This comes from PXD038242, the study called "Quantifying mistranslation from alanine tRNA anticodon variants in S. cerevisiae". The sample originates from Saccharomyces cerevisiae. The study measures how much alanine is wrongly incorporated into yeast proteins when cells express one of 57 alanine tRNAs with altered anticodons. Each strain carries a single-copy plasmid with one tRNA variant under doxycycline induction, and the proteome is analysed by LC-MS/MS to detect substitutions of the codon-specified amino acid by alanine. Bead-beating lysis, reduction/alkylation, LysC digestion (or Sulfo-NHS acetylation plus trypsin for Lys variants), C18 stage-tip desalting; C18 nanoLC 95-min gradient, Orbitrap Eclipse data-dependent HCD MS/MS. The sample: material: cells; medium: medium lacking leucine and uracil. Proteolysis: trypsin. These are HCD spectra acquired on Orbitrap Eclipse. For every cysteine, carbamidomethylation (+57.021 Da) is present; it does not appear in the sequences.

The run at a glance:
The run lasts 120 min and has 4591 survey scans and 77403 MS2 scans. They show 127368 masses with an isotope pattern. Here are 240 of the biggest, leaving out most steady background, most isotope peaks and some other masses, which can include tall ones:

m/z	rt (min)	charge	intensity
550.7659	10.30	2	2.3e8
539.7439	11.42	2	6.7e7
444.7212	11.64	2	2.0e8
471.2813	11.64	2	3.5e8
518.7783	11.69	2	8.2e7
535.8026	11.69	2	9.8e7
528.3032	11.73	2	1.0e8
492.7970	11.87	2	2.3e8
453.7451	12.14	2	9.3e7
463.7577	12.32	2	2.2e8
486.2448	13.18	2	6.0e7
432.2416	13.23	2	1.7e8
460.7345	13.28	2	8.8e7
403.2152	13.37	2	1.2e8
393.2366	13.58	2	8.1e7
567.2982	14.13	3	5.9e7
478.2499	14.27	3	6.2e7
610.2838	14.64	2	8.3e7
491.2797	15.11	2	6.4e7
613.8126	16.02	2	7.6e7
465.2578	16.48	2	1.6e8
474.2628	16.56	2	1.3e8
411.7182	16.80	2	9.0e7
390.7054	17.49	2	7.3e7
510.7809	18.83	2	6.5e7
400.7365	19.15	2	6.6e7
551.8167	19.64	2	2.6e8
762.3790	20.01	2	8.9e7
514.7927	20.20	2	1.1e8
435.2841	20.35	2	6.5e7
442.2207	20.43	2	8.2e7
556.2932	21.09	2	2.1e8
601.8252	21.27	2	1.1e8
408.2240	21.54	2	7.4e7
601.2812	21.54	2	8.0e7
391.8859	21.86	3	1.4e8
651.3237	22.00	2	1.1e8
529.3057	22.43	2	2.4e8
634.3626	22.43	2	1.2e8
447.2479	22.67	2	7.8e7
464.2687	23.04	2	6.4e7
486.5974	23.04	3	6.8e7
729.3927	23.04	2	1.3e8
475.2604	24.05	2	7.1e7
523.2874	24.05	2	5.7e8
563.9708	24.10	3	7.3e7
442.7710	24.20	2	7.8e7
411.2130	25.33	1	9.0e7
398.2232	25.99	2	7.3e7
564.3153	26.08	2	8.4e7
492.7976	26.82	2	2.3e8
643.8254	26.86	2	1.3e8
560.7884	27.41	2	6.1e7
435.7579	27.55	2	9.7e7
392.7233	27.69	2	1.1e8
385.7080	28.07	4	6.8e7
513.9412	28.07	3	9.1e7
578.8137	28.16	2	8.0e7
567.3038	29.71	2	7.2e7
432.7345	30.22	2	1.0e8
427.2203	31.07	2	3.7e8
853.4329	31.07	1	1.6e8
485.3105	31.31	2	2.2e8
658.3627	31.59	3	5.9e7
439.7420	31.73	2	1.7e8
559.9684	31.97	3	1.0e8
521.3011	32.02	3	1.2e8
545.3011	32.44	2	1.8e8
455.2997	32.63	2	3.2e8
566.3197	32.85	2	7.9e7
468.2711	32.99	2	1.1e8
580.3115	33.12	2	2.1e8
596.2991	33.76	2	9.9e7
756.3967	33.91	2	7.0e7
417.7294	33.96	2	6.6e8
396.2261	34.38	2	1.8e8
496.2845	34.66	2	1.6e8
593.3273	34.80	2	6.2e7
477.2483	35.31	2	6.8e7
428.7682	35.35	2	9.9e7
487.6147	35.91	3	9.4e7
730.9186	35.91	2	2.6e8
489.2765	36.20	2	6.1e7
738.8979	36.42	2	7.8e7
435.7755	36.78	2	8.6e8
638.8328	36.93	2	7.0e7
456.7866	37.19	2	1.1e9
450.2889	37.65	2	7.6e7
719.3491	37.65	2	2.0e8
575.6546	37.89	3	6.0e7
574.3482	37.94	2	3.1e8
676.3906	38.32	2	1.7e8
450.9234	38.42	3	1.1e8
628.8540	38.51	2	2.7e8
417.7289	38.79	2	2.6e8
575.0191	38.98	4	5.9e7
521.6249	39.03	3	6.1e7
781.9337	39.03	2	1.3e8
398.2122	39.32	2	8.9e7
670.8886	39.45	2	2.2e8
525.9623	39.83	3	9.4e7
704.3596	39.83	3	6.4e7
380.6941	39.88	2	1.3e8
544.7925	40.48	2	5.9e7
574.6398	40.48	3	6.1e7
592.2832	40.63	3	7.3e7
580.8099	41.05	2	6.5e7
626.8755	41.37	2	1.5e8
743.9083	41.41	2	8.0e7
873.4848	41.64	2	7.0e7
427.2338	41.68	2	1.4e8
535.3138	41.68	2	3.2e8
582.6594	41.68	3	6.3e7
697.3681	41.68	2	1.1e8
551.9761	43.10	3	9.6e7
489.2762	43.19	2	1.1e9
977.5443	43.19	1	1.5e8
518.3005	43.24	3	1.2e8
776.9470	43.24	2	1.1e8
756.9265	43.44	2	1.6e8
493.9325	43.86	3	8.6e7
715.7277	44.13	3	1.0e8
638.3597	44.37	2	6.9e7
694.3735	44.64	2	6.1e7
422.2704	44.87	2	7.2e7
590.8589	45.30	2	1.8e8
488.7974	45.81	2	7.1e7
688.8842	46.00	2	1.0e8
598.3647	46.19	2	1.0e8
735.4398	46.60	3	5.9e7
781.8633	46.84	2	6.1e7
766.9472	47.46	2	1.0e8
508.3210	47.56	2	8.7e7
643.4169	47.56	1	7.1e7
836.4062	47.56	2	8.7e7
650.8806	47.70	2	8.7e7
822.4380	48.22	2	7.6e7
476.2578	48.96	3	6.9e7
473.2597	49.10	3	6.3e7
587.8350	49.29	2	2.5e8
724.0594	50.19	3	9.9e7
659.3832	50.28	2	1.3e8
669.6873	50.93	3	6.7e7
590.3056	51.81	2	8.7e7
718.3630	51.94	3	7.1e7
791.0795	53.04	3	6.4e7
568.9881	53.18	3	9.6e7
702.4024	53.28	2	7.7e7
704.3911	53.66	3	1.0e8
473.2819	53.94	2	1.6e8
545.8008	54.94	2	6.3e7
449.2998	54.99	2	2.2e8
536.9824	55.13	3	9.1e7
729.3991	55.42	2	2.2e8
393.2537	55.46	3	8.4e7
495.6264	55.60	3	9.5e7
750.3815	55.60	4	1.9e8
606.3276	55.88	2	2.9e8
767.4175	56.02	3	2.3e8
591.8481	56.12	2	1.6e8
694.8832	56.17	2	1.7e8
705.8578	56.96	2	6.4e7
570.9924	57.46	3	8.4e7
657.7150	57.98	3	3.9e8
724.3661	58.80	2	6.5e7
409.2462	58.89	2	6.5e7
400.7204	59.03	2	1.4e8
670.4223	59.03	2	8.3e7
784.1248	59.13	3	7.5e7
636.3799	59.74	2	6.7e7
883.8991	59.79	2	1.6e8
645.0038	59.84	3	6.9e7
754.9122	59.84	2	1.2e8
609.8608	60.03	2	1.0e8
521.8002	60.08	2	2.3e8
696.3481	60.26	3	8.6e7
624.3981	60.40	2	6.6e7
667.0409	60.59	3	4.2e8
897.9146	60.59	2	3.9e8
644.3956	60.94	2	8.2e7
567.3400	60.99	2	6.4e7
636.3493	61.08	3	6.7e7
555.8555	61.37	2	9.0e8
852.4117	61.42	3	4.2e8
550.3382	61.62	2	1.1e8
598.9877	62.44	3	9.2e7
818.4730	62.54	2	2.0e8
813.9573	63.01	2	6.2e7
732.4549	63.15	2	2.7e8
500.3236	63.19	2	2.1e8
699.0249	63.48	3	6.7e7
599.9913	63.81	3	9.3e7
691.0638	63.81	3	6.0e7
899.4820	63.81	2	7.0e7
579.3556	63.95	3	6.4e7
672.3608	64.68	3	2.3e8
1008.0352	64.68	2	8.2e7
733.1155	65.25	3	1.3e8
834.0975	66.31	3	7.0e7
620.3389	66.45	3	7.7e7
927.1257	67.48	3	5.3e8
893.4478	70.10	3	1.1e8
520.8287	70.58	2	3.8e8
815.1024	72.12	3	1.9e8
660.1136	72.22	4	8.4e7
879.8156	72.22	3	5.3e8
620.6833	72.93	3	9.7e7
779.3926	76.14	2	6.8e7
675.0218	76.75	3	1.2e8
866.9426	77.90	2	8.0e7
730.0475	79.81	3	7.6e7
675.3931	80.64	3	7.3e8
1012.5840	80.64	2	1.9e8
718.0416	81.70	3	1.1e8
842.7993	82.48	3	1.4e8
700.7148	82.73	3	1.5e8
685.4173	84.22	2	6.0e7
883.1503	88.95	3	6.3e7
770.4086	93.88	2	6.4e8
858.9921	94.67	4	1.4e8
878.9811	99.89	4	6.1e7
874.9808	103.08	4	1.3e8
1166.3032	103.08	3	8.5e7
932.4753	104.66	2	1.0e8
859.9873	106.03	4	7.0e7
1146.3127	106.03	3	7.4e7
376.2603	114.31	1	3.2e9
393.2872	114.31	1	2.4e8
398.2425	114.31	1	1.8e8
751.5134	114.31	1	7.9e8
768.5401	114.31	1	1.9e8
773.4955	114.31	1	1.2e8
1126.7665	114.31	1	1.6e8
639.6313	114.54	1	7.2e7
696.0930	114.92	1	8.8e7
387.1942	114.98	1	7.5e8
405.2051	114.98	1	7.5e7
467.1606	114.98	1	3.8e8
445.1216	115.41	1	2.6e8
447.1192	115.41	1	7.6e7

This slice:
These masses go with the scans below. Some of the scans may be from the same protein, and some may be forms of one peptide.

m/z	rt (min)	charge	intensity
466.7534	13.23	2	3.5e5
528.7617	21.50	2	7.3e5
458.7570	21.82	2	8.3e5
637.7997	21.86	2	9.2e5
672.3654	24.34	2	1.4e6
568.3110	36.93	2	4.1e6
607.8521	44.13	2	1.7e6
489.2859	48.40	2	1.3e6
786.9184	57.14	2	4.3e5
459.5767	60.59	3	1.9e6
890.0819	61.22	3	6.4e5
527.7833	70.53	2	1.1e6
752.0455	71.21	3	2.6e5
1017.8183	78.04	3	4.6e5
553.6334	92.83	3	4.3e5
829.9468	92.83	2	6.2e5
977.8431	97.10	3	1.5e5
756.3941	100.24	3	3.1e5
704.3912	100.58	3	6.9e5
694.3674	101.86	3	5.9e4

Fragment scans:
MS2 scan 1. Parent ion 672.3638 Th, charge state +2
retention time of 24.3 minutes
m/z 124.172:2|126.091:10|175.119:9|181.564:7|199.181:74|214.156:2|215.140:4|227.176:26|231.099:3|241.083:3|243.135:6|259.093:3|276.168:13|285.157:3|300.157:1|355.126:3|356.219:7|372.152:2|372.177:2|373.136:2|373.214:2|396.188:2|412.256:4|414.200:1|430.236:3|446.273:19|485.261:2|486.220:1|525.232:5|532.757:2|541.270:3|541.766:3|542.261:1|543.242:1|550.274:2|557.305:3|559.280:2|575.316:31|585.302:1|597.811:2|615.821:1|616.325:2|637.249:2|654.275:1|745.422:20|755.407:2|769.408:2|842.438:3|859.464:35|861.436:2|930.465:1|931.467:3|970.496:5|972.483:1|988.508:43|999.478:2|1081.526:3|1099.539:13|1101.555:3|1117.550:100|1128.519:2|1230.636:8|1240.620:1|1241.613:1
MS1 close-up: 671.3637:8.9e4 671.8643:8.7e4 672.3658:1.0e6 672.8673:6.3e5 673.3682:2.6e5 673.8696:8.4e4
Annotated peaks: 175.12 y1, 276.17 y2, 446.27 y3, 575.32 y4, 745.42 y5, 373.21 y5++, 859.46 y6, 430.24 y6++, 988.51 y7, 1117.55 y8, 559.28 y8++, 1230.64 y9, 615.82 y9++, 227.18 b2, 356.22 b3, 485.26 b4, 769.41 b6, 585.30 b9++, 557.31 y4-H2O, 842.44 y6-NH3, 970.50 y7-H2O, 1099.54 y8-H2O, 550.27 y8-H2O++, 199.18 a2, 215.14 internal IE-CO, 231.10 internal EE-CO, 241.08 internal EE-H2O, 243.14 internal IE, 259.09 internal EE, 285.16 internal NK(+42.01), 300.16 internal K(+42.01)E, 355.13 internal EEN-H2O, 372.18 internal IEE, 373.14 internal EEN, 396.19 internal ENK(+42.01)-H2O, 414.20 internal ENK(+42.01), 486.22 internal IEEN, 543.24 internal EENK(+42.01), 126.09 imm. K(ac)-NH3, 616.33 y9++ 13C
Best candidate: LIEENK(+42.01)EK(+42.01)TR [90%]
From: Peptidyl-prolyl cis-trans isomerase CYP7 (CPR7, P47103)

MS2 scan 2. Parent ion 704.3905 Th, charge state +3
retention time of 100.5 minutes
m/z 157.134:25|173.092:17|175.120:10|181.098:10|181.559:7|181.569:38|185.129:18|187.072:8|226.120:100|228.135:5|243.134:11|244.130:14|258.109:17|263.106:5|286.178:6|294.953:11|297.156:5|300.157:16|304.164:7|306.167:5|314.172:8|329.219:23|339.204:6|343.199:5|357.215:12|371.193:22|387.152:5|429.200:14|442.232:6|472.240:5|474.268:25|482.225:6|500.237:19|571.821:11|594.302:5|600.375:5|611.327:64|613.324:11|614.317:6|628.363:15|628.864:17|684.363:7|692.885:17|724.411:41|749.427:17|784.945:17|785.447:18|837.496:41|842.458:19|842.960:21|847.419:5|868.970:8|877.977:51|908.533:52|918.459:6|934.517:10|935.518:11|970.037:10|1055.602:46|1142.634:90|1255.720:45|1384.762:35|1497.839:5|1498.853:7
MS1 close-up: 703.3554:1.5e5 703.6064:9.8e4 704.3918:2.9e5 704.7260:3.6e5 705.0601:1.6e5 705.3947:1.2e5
Annotated peaks: 175.12 y1, 304.16 y2, 474.27 y3, 611.33 y4, 306.17 y4++, 724.41 y5, 837.50 y6, 908.53 y7, 1055.60 y8, 1142.63 y9, 571.82 y9++, 1255.72 y10, 628.36 y10++, 1384.76 y11, 692.89 y11++, 1497.84 y12, 749.43 y12++, 784.95 y13++, 842.46 y14++, 877.98 y15++, 934.52 y16++, 970.04 y17++, 173.09 b2, 244.13 b3, 357.22 b4, 614.32 b7, 594.30 y4-NH3, 868.97 y15-H2O++, 226.12 b3-H2O, 339.20 b4-H2O, 329.22 a4, 157.13 internal AI-CO, 185.13 internal AI, 187.07 internal AD, 243.13 internal LE, 258.11 internal ADA, 286.18 internal TAI, 300.16 internal K(+42.01)E, 314.17 internal ALE, 371.19 internal AIAD, 429.20 internal DALE, 628.86 y10++ 13C, 785.45 y13++ 13C, 842.96 y14++ 13C, 1498.85 y12 13C
Best candidate: ATAIADALELSFALIHK(+42.01)ER [99%]
From: Ribose-phosphate pyrophosphokinase 5 (PRS5, Q12265)

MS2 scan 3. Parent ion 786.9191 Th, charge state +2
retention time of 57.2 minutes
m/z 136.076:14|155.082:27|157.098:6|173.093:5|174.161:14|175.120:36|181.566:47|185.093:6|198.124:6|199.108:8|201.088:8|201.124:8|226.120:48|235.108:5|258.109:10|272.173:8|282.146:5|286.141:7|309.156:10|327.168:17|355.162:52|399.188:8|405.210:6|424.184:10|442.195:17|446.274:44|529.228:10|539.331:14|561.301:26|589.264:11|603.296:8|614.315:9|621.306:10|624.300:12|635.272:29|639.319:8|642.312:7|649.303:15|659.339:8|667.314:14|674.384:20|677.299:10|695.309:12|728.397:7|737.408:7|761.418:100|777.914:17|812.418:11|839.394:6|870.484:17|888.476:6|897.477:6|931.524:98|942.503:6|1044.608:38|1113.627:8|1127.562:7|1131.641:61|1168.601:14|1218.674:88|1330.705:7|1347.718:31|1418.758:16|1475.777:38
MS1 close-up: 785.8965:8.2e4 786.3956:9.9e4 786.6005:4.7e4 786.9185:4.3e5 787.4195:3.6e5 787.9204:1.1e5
Annotated peaks: 175.12 y1, 446.27 y4, 561.30 y5, 674.38 y6, 761.42 y7, 931.52 y8, 1044.61 y9, 1131.64 y10, 1218.67 y11, 1347.72 y12, 1418.76 y13, 1475.78 y14, 155.08 b2, 226.12 b3, 355.16 b4, 442.20 b5, 529.23 b6, 642.31 b7, 812.42 b8, 1127.56 b11, 1113.63 y10-H2O, 424.18 b5-H2O, 624.30 b7-H2O, 198.12 a3, 327.17 a4, 614.32 a7, 777.91 precursor-H2O++, 173.09 internal AE-CO, 201.09 internal AE, 201.12 internal SL, 258.11 internal GAE
Best candidate: PGAESSLK(+42.01)SLDSAIR [99%]
From: Ribose-phosphate pyrophosphokinase 5 (PRS5, Q12265)

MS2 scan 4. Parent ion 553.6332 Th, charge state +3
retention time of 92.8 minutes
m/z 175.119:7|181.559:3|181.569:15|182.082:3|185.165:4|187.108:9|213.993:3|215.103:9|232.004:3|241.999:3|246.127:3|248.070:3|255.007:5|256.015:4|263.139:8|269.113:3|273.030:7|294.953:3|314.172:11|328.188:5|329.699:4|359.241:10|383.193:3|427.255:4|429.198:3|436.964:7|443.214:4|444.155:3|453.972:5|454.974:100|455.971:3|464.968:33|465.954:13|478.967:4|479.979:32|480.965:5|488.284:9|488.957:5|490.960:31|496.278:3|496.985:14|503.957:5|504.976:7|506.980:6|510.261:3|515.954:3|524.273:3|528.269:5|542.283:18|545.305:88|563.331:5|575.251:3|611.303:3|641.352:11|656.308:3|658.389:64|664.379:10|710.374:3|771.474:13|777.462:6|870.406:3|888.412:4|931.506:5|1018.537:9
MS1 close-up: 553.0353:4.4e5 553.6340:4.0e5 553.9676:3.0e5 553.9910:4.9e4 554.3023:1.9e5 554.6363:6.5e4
Annotated peaks: 175.12 y1, 359.24 y3, 488.28 y4, 545.31 y5, 658.39 y6, 329.70 y6++, 771.47 y7, 931.51 y8, 1018.54 y9, 215.10 b2, 314.17 b3, 427.26 b4, 542.28 b5, 641.35 b6, 888.41 b8, 524.27 b5-H2O, 710.37 b7-H2O, 870.41 b8-H2O, 187.11 a2, 248.07 internal SC, 328.19 internal DVI, 443.21 internal DVID
Best candidate: VDVIDVSCIIGEAIR [99%]
From: Ribose-phosphate pyrophosphokinase 5 (PRS5, Q12265)

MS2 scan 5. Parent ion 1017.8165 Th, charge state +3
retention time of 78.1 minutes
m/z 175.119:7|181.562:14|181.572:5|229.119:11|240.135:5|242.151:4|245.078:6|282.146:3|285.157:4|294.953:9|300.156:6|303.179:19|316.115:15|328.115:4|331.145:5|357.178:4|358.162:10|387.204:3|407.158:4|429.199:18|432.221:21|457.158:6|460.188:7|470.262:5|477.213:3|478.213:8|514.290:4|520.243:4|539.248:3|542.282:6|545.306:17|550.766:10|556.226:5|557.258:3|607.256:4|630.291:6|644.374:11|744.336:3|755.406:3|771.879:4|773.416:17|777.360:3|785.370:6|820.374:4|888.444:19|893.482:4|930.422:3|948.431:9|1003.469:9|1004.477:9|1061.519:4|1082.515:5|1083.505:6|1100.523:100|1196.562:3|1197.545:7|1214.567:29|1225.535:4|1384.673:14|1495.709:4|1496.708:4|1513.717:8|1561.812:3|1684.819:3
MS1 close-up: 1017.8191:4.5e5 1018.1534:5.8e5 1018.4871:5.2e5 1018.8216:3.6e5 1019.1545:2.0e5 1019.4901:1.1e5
Annotated peaks: 175.12 y1, 303.18 y2, 432.22 y3, 545.31 y4, 644.37 y5, 773.42 y6, 888.44 y7, 1003.47 y8, 1100.52 y9, 550.77 y9++, 1214.57 y10, 1384.67 y11, 1513.72 y12, 229.12 b2, 358.16 b3, 429.20 b4, 542.28 b5, 785.37 b7, 948.43 b8, 1061.52 b9, 755.41 y6-H2O, 1083.51 y9-NH3, 1196.56 y10-H2O, 1197.55 y10-NH3, 1495.71 y12-H2O, 930.42 b8-H2O, 514.29 a5, 242.15 internal LQ, 245.08 internal DE, 282.15 internal K(+42.01)E-H2O, 285.16 internal K(+42.01)N, 300.16 internal K(+42.01)E, 316.12 internal DEA, 328.12 internal PDD, 331.15 internal CK(+42.01), 357.18 internal LQD, 407.16 internal QDY, 457.16 internal PDDE, 460.19 internal CK(+42.01)E, 470.26 internal K(+42.01)EK(+42.01), 478.21 internal FCK(+42.01), 520.24 internal LQDY, 539.25 internal DYIF, 556.23 internal PDDEV, 607.26 internal FCK(+42.01)E, 630.29 internal CK(+42.01)EK(+42.01), 1004.48 y8 13C, 1496.71 y12-H2O 13C
Best candidate: LDEALQDYIFCK(+42.01)EK(+42.01)NPDDEVIEQR [90%]
From: Peptidyl-prolyl cis-trans isomerase CYP7 (CPR7, P47103)

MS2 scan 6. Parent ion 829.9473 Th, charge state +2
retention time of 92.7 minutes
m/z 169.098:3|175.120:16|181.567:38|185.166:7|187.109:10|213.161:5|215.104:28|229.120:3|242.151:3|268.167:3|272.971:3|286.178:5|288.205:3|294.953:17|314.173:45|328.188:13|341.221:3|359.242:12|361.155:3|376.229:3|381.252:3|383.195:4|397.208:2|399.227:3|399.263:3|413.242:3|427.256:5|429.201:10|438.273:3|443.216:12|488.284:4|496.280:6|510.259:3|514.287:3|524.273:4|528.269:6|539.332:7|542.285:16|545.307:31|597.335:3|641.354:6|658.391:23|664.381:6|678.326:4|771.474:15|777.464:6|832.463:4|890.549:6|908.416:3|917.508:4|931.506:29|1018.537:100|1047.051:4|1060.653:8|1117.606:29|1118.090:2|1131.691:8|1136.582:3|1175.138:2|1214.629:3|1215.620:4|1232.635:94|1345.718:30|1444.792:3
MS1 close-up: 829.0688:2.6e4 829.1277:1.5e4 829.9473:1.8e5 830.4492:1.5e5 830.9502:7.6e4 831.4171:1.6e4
Same neutral mass as scan 4, at another charge and at about the same time. The peaks in common include scan 4's y1, y3, y4, y5, y6, y7, y8 and y9.
Annotated peaks: 175.12 y1, 288.21 y2, 359.24 y3, 488.28 y4, 545.31 y5, 658.39 y6, 771.47 y7, 931.51 y8, 1018.54 y9, 1117.61 y10, 1232.64 y11, 1345.72 y12, 1444.79 y13, 215.10 b2, 314.17 b3, 427.26 b4, 542.29 b5, 641.35 b6, 1214.63 y11-H2O, 1215.62 y11-NH3, 524.27 b5-H2O, 187.11 a2, 286.18 a3, 399.26 a4, 514.29 a5, 185.17 internal VI-CO, 213.16 internal VI, 229.12 internal ID, 328.19 internal DVI, 361.16 internal SCI, 413.24 internal IIGE, 443.22 internal DVID
Best candidate: VDVIDVSCIIGEAIR [99%]
From: Ribose-phosphate pyrophosphokinase 5 (PRS5, Q12265)

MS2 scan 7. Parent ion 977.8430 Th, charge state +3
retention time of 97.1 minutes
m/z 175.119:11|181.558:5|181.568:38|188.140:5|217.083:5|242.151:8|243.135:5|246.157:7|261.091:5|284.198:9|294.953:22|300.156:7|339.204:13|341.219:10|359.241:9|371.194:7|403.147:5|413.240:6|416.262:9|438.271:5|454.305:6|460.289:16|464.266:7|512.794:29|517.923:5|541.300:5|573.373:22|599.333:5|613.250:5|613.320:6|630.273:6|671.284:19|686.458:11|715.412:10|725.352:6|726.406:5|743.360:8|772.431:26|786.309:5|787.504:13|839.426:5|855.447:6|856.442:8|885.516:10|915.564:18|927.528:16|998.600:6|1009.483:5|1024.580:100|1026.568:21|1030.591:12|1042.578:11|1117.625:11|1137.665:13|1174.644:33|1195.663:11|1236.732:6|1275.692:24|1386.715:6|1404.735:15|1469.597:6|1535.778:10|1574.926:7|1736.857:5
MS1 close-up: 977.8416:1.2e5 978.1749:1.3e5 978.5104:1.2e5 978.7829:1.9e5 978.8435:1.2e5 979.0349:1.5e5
Annotated peaks: 175.12 y1, 246.16 y2, 359.24 y3, 460.29 y4, 573.37 y5, 686.46 y6, 787.50 y7, 915.56 y8, 1030.59 y9, 1117.63 y10, 1174.64 y11, 1275.69 y12, 1404.74 y13, 1535.78 y14, 217.08 b2, 403.15 b4, 630.27 b6, 743.36 b7, 856.44 b8, 1386.72 y13-H2O, 613.25 b6-NH3, 725.35 b7-H2O, 300.16 internal EGL, 341.22 internal LNL, 371.19 internal K(+42.01)AE, 454.31 internal LK(+42.01)K(+42.01), 541.30 internal K(+42.01)K(+42.01)AE
Best candidate: TDEGLNLLK(+42.01)K(+42.01)AEMETGSDQTILTLAR [90%]
From: Inclusion body clearance protein IML2 (IML2, P47031)

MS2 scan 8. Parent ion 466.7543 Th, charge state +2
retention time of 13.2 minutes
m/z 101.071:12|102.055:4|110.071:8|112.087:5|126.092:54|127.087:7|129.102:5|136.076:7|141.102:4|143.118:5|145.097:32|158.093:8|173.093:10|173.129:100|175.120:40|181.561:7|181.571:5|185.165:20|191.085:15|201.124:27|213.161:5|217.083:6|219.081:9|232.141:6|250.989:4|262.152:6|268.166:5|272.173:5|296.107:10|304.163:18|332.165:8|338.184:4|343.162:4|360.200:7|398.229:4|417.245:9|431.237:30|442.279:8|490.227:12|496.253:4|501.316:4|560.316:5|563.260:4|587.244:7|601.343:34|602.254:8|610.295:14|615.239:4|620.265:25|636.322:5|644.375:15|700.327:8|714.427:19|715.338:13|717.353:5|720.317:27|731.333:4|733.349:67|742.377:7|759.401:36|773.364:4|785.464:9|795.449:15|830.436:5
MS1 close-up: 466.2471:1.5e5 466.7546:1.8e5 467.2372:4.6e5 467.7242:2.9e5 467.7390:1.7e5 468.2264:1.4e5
Annotated peaks: 175.12 y1, 232.14 y2, 360.20 y3, 431.24 y4, 601.34 y5, 714.43 y6, 785.46 y7, 219.08 b2, 332.17 b3, 158.09 y1-NH3, 268.17 b3-CH4SO, 191.09 a2, 101.07 imm. Q, 112.09 imm. R-NH3, 126.09 imm. K(ac)-NH3, 143.12 imm. K(ac)
Best candidate: M(+15.99)ALK(+42.01)AQGR [99%]
From: S-adenosylmethionine permease SAM3 (SAM3, Q08986)

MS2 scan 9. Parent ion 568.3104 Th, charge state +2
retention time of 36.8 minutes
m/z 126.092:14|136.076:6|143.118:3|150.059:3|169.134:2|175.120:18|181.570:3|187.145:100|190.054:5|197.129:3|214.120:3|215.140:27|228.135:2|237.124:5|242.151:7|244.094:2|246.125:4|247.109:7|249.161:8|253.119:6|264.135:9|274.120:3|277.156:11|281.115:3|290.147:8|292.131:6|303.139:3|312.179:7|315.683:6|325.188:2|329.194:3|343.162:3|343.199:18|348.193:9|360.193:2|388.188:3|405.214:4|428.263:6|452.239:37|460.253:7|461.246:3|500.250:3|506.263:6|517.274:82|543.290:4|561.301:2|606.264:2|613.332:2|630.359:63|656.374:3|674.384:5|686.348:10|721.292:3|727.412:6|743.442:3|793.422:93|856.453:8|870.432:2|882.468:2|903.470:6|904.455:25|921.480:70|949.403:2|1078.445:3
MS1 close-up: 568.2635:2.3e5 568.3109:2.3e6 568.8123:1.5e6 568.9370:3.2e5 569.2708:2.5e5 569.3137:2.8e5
Annotated peaks: 175.12 y1, 290.15 y2, 460.25 y3, 517.27 y4, 630.36 y5, 315.68 y5++, 793.42 y6, 921.48 y7, 461.25 y7++, 215.14 b2, 343.20 b3, 506.26 b4, 500.25 y4-NH3, 613.33 y5-NH3, 903.47 y7-H2O, 904.46 y7-NH3, 452.24 y7-H2O++, 197.13 b2-H2O, 325.19 b3-H2O, 187.15 a2, 228.14 internal GK(+42.01), 242.15 internal LQ, 249.16 internal YL-CO, 264.14 internal QY-CO, 277.16 internal YL, 292.13 internal QY, 343.16 internal GK(+42.01)D, 405.21 internal LQY, 126.09 imm. K(ac)-NH3, 136.08 imm. Y, 143.12 imm. K(ac)
Best candidate: TLQYLGK(+42.01)DR [99%]
From: Ribose-phosphate pyrophosphokinase 5 (PRS5, Q12265)

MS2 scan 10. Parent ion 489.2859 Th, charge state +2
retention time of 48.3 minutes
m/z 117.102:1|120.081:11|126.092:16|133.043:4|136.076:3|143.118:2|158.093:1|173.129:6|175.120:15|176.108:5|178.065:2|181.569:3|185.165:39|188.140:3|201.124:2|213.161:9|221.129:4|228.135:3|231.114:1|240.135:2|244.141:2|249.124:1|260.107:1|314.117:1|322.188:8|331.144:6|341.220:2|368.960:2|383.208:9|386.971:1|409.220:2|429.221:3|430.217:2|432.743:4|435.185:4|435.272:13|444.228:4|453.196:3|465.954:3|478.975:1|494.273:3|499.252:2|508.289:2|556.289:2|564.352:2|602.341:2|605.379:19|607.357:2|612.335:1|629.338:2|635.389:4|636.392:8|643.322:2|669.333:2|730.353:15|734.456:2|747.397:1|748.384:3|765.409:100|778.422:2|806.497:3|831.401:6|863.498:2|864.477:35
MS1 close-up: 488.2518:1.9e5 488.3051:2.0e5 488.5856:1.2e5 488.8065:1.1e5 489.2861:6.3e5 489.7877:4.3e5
Annotated peaks: 175.12 y1, 322.19 y2, 435.27 y3, 605.38 y4, 765.41 y5, 383.21 y5++, 864.48 y6, 432.74 y6++, 213.16 b2, 158.09 y1-NH3, 748.38 y5-NH3, 185.17 a2, 260.11 internal VC, 331.14 internal CK(+42.01), 444.23 internal CK(+42.01)L, 120.08 imm. F, 126.09 imm. K(ac)-NH3, 133.04 imm. C(cam), 143.12 imm. K(ac)
Best candidate: IVCK(+42.01)LFR [99%]
From: Peptidyl-prolyl cis-trans isomerase CYP7 (CPR7, P47103)
Probably co-isolated: FTSSFFSR, charge 2, m/z 489.74; its peaks: 249.12 b2, 409.22 y3, 556.29 y4, 643.32 y5, 730.35 y6, 831.40 y7

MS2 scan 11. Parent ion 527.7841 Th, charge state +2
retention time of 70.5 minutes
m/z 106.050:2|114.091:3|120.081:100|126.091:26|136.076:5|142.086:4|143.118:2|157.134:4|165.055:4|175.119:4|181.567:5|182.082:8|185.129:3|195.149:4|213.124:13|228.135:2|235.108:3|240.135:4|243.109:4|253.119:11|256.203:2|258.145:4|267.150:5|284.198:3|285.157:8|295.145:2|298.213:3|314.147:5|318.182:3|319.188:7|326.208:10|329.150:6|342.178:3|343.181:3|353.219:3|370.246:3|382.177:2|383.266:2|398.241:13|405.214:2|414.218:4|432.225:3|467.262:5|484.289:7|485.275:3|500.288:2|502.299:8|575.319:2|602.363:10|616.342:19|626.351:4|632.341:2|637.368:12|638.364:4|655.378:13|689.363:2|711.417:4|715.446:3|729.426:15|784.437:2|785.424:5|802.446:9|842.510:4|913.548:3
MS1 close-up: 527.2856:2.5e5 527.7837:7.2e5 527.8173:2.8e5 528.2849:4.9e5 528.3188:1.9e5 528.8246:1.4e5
Annotated peaks: 106.05 y1, 253.12 y2, 285.16 b2, 398.24 b3, 485.28 b4, 655.38 b5, 802.45 b6, 235.11 y2-H2O, 382.18 y3-H2O, 467.26 b4-H2O, 637.37 b5-H2O, 319.19 b5-H2O++, 784.44 b6-H2O, 785.42 b6-NH3, 143.12 a1, 370.25 a3, 228.14 internal NI, 240.14 internal SK(+42.01)-H2O, 258.15 internal SK(+42.01), 267.15 internal FF-CO, 295.15 internal FF, 318.18 internal K(+42.01)F, 405.21 internal SK(+42.01)F, 120.08 imm. F, 126.09 imm. K(ac)-NH3
Best candidate: K(+42.01)NISK(+42.01)FFS [85%]
From: Peptidyl-prolyl cis-trans isomerase CYP7 (CPR7, P47103)

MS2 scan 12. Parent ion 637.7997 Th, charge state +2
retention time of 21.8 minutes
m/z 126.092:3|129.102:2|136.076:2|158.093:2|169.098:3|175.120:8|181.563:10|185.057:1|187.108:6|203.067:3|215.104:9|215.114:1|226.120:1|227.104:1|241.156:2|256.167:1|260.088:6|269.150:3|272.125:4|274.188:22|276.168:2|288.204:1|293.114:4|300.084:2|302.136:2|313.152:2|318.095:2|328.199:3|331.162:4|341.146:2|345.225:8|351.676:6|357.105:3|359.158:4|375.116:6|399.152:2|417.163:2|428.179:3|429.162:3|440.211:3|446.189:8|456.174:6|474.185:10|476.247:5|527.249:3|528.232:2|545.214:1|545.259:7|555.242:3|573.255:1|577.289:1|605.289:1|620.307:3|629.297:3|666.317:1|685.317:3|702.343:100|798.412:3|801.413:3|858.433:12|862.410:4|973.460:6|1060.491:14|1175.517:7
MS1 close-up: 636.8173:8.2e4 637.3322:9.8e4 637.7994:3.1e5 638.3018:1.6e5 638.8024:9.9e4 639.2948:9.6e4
Annotated peaks: 175.12 y1, 274.19 y2, 476.25 y4, 605.29 y5, 702.34 y6, 351.68 y6++, 801.41 y7, 858.43 y8, 973.46 y9, 1060.49 y10, 1175.52 y11, 215.10 b2, 302.14 b3, 417.16 b4, 474.19 b5, 573.26 b6, 158.09 y1-NH3, 685.32 y6-NH3, 399.15 b4-H2O, 456.17 b5-H2O, 555.24 b6-H2O, 187.11 a2, 446.19 a5, 545.26 a6, 185.06 internal DS-H2O, 203.07 internal DS, 227.10 internal PE, 260.09 internal SDG, 272.13 internal DGV, 300.08 internal DSD-H2O, 318.10 internal DSD, 359.16 internal SDGV, 375.12 internal DSDG, 429.16 internal PESD, 528.23 internal PESDV
Best candidate: VDSDGVPESDVR [99%]
From: Peptidyl-prolyl cis-trans isomerase CYP7 (CPR7, P47103)

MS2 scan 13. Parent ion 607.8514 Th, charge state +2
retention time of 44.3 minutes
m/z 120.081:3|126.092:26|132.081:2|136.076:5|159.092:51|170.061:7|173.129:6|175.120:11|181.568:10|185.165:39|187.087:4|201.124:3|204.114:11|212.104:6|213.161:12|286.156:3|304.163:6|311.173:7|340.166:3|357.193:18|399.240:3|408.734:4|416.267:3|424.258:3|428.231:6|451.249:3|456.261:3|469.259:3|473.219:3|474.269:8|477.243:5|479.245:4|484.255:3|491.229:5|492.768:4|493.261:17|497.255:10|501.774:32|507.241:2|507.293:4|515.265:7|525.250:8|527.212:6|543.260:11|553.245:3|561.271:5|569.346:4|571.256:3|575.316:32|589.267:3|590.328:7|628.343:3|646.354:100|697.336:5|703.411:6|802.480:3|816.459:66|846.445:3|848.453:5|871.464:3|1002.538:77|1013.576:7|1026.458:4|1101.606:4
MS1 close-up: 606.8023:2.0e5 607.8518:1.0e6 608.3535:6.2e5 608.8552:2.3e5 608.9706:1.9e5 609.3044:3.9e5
Annotated peaks: 175.12 y1, 304.16 y2, 474.27 y3, 575.32 y4, 646.35 y5, 816.46 y6, 408.73 y6++, 1002.54 y7, 501.77 y7++, 1101.61 y8, 213.16 b2, 399.24 b3, 569.35 b4, 456.26 y3-H2O, 628.34 y5-H2O, 492.77 y7-H2O++, 493.26 y7-NH3++, 185.17 a2, 286.16 internal VW, 357.19 internal WK(+42.01), 428.23 internal WK(+42.01)A, 126.09 imm. K(ac)-NH3, 159.09 imm. W
Best candidate: LVWK(+42.01)ATK(+42.01)ER [90%]
From: Inclusion body clearance protein IML2 (IML2, P47031)

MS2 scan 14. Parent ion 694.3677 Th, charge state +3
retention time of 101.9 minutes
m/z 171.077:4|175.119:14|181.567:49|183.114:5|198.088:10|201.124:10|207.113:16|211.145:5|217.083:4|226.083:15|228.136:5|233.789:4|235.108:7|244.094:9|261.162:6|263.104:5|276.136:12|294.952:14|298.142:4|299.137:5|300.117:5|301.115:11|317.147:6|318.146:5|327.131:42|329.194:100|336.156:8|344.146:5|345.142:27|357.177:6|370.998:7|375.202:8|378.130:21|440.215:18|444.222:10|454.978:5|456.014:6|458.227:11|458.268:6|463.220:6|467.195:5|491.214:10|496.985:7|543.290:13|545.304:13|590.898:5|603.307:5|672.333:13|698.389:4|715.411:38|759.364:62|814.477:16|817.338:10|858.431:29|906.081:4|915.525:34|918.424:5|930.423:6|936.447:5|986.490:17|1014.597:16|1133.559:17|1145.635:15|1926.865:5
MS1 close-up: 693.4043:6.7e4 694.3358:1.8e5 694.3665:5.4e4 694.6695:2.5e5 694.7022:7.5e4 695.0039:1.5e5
Annotated peaks: 175.12 y1, 375.20 y3, 545.30 y4, 715.41 y5, 814.48 y6, 915.53 y7, 458.27 y7++, 1014.60 y8, 1145.64 y9, 235.11 b2, 336.16 b3, 467.20 b4, 936.45 b8, 698.39 y5-NH3, 318.15 b3-H2O, 207.11 a2, 357.18 internal LQD
Best candidate: AYTMLQDIMVTVK(+42.01)K(+42.01)AER [90%]
From: Inclusion body clearance protein IML2 (IML2, P47031)

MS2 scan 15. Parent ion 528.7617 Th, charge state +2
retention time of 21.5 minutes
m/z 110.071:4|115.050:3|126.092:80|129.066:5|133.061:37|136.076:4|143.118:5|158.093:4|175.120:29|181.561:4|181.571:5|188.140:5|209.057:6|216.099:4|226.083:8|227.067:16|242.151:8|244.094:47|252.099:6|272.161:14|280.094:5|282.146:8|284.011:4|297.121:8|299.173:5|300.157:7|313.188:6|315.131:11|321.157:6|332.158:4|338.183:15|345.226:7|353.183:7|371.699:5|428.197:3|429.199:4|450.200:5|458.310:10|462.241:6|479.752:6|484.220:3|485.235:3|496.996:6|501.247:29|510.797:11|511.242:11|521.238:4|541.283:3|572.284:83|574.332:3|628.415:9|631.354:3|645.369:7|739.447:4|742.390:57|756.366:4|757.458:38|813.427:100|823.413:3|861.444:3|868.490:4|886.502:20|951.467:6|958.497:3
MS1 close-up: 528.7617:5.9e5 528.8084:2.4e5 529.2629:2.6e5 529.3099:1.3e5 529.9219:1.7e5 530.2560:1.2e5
Annotated peaks: 175.12 y1, 338.18 y2, 501.25 y3, 572.28 y4, 742.39 y5, 371.70 y5++, 813.43 y6, 244.09 b2, 315.13 b3, 485.24 b4, 158.09 y1-NH3, 321.16 y2-NH3, 484.22 y3-NH3, 226.08 b2-H2O, 227.07 b2-NH3, 297.12 b3-H2O, 216.10 a2, 242.15 internal AK(+42.01), 313.19 internal AK(+42.01)A, 126.09 imm. K(ac)-NH3, 136.08 imm. Y, 143.12 imm. K(ac)
Best candidate: DQAK(+42.01)AYYR [99%]
From: Peptidyl-prolyl cis-trans isomerase CYP7 (CPR7, P47103)

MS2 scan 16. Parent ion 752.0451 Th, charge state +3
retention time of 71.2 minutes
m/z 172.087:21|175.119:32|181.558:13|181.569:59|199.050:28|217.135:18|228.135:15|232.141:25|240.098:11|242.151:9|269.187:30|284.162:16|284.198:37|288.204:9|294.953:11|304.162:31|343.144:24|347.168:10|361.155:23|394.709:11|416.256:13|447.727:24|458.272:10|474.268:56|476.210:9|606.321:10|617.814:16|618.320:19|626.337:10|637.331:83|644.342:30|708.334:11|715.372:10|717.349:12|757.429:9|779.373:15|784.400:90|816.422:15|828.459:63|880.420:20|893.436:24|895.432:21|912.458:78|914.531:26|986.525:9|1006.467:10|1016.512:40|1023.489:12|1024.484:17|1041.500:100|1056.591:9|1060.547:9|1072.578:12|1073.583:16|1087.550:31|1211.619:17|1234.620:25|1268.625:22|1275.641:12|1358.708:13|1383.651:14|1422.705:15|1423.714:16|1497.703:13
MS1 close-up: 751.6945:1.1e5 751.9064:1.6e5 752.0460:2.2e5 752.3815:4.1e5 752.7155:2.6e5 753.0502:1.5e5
Annotated peaks: 175.12 y1, 304.16 y2, 474.27 y3, 637.33 y4, 784.40 y5, 912.46 y6, 1041.50 y7, 1268.63 y9, 1383.65 y10, 1497.70 y11, 361.16 b3, 644.34 b6, 757.43 b7, 895.43 y6-NH3, 447.73 y6-H2O++, 1023.49 y7-H2O, 1024.48 y7-NH3, 343.14 b3-H2O, 626.34 b6-H2O, 228.14 internal LN, 242.15 internal QL, 284.20 internal LGL
Best candidate: MTQLGLLNDGK(+42.01)EQFYK(+42.01)ER [90%]
From: Inclusion body clearance protein IML2 (IML2, P47031)

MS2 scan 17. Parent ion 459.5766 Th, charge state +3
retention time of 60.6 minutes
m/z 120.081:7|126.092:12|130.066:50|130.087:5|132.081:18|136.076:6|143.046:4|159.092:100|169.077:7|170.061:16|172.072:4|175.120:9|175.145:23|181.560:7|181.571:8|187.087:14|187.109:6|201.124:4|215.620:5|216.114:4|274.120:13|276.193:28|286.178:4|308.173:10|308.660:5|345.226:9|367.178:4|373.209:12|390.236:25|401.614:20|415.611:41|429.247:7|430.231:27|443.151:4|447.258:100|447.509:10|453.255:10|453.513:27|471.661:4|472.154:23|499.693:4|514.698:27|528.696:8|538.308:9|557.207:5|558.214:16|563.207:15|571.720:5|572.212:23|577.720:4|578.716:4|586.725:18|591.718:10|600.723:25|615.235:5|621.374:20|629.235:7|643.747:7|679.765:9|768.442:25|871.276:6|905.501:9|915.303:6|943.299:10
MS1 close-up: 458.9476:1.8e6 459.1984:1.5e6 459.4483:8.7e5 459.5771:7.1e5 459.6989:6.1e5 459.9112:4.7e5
Annotated peaks: 175.12 y1, 345.23 y2, 621.37 y4, 768.44 y5, 905.50 y6, 453.26 y6++, 538.31 y7++, 274.12 a2, 120.08 imm. F, 126.09 imm. K(ac)-NH3, 136.08 imm. Y, 159.09 imm. W
Best candidate: DWK(+42.01)HFYIK(+42.01)R [75%]
From: S-adenosylmethionine permease SAM3 (SAM3, Q08986), if the peptide is right

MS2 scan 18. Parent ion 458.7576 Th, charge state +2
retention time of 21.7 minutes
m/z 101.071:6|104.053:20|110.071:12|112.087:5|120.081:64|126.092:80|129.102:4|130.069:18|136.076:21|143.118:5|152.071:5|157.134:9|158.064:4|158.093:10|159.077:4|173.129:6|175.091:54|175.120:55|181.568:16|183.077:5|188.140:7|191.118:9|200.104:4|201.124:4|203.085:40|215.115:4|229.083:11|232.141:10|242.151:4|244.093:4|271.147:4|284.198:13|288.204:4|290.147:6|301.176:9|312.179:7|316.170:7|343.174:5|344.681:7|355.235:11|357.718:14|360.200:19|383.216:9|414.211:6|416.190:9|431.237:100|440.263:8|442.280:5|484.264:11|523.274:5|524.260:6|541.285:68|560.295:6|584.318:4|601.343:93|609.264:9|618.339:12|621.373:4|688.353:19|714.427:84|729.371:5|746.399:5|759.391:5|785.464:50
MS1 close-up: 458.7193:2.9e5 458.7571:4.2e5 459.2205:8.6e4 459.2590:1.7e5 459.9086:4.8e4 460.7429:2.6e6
Against scan 8, the neutral mass is about 15.99 Da lighter. Shared peaks include that scan's y1, y2, y3, y4, y5, y6 and y7. Shifted by that mass: that scan's b2 to 203.09, b3 to 316.17.
Annotated peaks: 175.12 y1, 232.14 y2, 360.20 y3, 431.24 y4, 601.34 y5, 301.18 y5++, 714.43 y6, 357.72 y6++, 785.46 y7, 203.09 b2, 316.17 b3, 158.09 y1-NH3, 215.12 y2-NH3, 343.17 y3-NH3, 414.21 y4-NH3, 584.32 y5-NH3, 175.09 a2, 200.10 internal AQ, 242.15 internal K(+42.01)A, 284.20 internal LK(+42.01), 355.24 internal ALK(+42.01), 101.07 imm. Q, 104.05 imm. M, 112.09 imm. R-NH3, 126.09 imm. K(ac)-NH3, 143.12 imm. K(ac)
Best candidate: MALK(+42.01)AQGR [99%]
From: S-adenosylmethionine permease SAM3 (SAM3, Q08986)

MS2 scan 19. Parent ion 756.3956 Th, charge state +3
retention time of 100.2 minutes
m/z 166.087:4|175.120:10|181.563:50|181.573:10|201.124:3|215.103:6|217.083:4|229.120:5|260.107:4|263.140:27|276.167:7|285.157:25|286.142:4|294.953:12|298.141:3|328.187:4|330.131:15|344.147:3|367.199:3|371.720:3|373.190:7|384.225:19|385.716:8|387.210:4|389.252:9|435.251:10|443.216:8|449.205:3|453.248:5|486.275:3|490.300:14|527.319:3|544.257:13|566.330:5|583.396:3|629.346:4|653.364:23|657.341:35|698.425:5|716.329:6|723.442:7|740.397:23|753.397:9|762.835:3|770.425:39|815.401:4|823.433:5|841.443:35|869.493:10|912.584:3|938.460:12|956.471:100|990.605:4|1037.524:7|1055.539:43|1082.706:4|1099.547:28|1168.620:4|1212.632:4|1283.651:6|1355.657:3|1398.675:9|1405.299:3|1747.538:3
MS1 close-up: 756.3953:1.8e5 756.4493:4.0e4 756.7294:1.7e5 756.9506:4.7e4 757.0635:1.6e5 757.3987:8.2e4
Annotated peaks: 175.12 y1, 276.17 y2, 389.25 y3, 490.30 y4, 653.36 y5, 740.40 y6, 841.44 y7, 956.47 y8, 1055.54 y9, 1168.62 y10, 1283.65 y11, 1398.68 y12, 285.16 b2, 384.23 b3, 544.26 b4, 657.34 b5, 770.43 b6, 385.72 b6++, 869.49 b7, 435.25 b7++, 1099.55 b9, 1212.63 b10, 823.43 y7-H2O, 938.46 y8-H2O, 1037.52 y9-H2O, 367.20 b3-NH3, 753.40 b6-NH3, 629.35 a5, 201.12 internal DL-CO, 215.10 internal VD, 217.08 internal DT, 229.12 internal DL, 260.11 internal VC, 328.19 internal IVD, 330.13 internal VDD, 344.15 internal DDL, 373.19 internal VCI, 387.21 internal CII, 443.22 internal IVDD, 486.28 internal VCII
Best candidate: NK(+42.01)VCIIVDDLVDTSYTITR [75%]; alternatively (+42.01)-NKVCIIVDDLVDTSYTITR [25%]
Too few site-determining ions to place the modification firmly.
From: Ribose-phosphate pyrophosphokinase 5 (PRS5, Q12265)

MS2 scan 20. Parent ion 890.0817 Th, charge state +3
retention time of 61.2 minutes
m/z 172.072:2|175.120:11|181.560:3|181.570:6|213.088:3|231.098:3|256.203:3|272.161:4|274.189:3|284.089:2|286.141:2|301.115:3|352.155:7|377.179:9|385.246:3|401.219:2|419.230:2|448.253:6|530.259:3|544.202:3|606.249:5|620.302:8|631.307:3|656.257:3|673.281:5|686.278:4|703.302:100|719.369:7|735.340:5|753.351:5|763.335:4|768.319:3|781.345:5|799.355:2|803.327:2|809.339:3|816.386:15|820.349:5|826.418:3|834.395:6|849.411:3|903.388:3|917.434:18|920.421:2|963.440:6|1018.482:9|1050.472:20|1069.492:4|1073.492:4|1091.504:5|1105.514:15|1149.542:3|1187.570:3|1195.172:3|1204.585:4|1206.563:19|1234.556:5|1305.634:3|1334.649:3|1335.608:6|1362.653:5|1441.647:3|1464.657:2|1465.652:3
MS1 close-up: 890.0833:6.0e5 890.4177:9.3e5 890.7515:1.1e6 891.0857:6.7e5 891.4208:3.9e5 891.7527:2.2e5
Annotated peaks: 175.12 y1, 377.18 y3, 606.25 y5, 703.30 y6, 352.16 y6++, 816.39 y7, 917.43 y8, 1018.48 y9, 1105.51 y10, 1234.56 y11, 1335.61 y12, 1464.66 y13, 172.07 b2, 301.12 b3, 673.28 b6, 820.35 b7, 1091.50 b9, 1204.59 b10, 686.28 y6-NH3, 799.36 y7-NH3, 284.09 b3-NH3, 656.26 b6-NH3, 803.33 b7-NH3, 903.39 b8-H2O, 1073.49 b9-H2O, 1187.57 b10-NH3, 213.09 internal ET-H2O, 231.10 internal ET, 272.16 internal TK(+42.01), 286.14 internal DK(+42.01), 385.25 internal TK(+42.01)I, 401.22 internal K(+42.01)FT-H2O, 419.23 internal K(+42.01)FT, 1465.65 y13 13C
Best candidate: GNESDK(+42.01)FTK(+42.01)IETESTTIPNDSDR [90%]
From: S-adenosylmethionine permease SAM3 (SAM3, Q08986)

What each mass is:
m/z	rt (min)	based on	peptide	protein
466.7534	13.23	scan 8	M(+15.99)ALK(+42.01)AQGR	SAM3
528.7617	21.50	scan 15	DQAK(+42.01)AYYR	CPR7
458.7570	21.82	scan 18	MALK(+42.01)AQGR	SAM3
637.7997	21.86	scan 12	VDSDGVPESDVR	CPR7
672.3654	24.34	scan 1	LIEENK(+42.01)EK(+42.01)TR	CPR7
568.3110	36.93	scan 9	TLQYLGK(+42.01)DR	PRS5
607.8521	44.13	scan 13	LVWK(+42.01)ATK(+42.01)ER	IML2
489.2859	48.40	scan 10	IVCK(+42.01)LFR	CPR7
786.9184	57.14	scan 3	PGAESSLK(+42.01)SLDSAIR	PRS5
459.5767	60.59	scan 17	DWK(+42.01)HFYIK(+42.01)R (uncertain)	SAM3, if the peptide is right
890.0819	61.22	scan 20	GNESDK(+42.01)FTK(+42.01)IETESTTIPNDSDR	SAM3
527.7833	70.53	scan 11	K(+42.01)NISK(+42.01)FFS	CPR7
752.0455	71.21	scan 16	MTQLGLLNDGK(+42.01)EQFYK(+42.01)ER	IML2
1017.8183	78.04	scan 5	LDEALQDYIFCK(+42.01)EK(+42.01)NPDDEVIEQR	CPR7
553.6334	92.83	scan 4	VDVIDVSCIIGEAIR	PRS5
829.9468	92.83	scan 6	VDVIDVSCIIGEAIR	PRS5
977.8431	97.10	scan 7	TDEGLNLLK(+42.01)K(+42.01)AEMETGSDQTILTLAR	IML2
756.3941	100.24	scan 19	NK(+42.01)VCIIVDDLVDTSYTITR (site uncertain)	PRS5
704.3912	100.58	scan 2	ATAIADALELSFALIHK(+42.01)ER	PRS5
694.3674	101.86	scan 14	AYTMLQDIMVTVK(+42.01)K(+42.01)AER	IML2

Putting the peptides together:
- Scans 1, 5, 10, 11, 12 and 15: 6 peptides of Peptidyl-prolyl cis-trans isomerase CYP7 (CPR7, P47103). These scans cover residues 21-27, 179-190, 328-335, 346-369 and 376-393 of its 393 residues.
- Scans 2, 3, 4, 6, 9 and 19: 5 peptides of Ribose-phosphate pyrophosphokinase 5 (PRS5, Q12265). These scans cover residues 138-152, 292-310, 390-408 and 457-480 of its 496 residues.
- Scans 7, 13, 14 and 16: 4 peptides of Inclusion body clearance protein IML2 (IML2, P47031). These scans cover residues 49-74, 163-179, 329-337 and 506-523 of its 731 residues.
- Scans 8, 18 and 20: 2 peptides of S-adenosylmethionine permease SAM3 (SAM3, Q08986). These scans cover residues 7-29 and 460-467 of its 587 residues. Scan 17 may belong here too.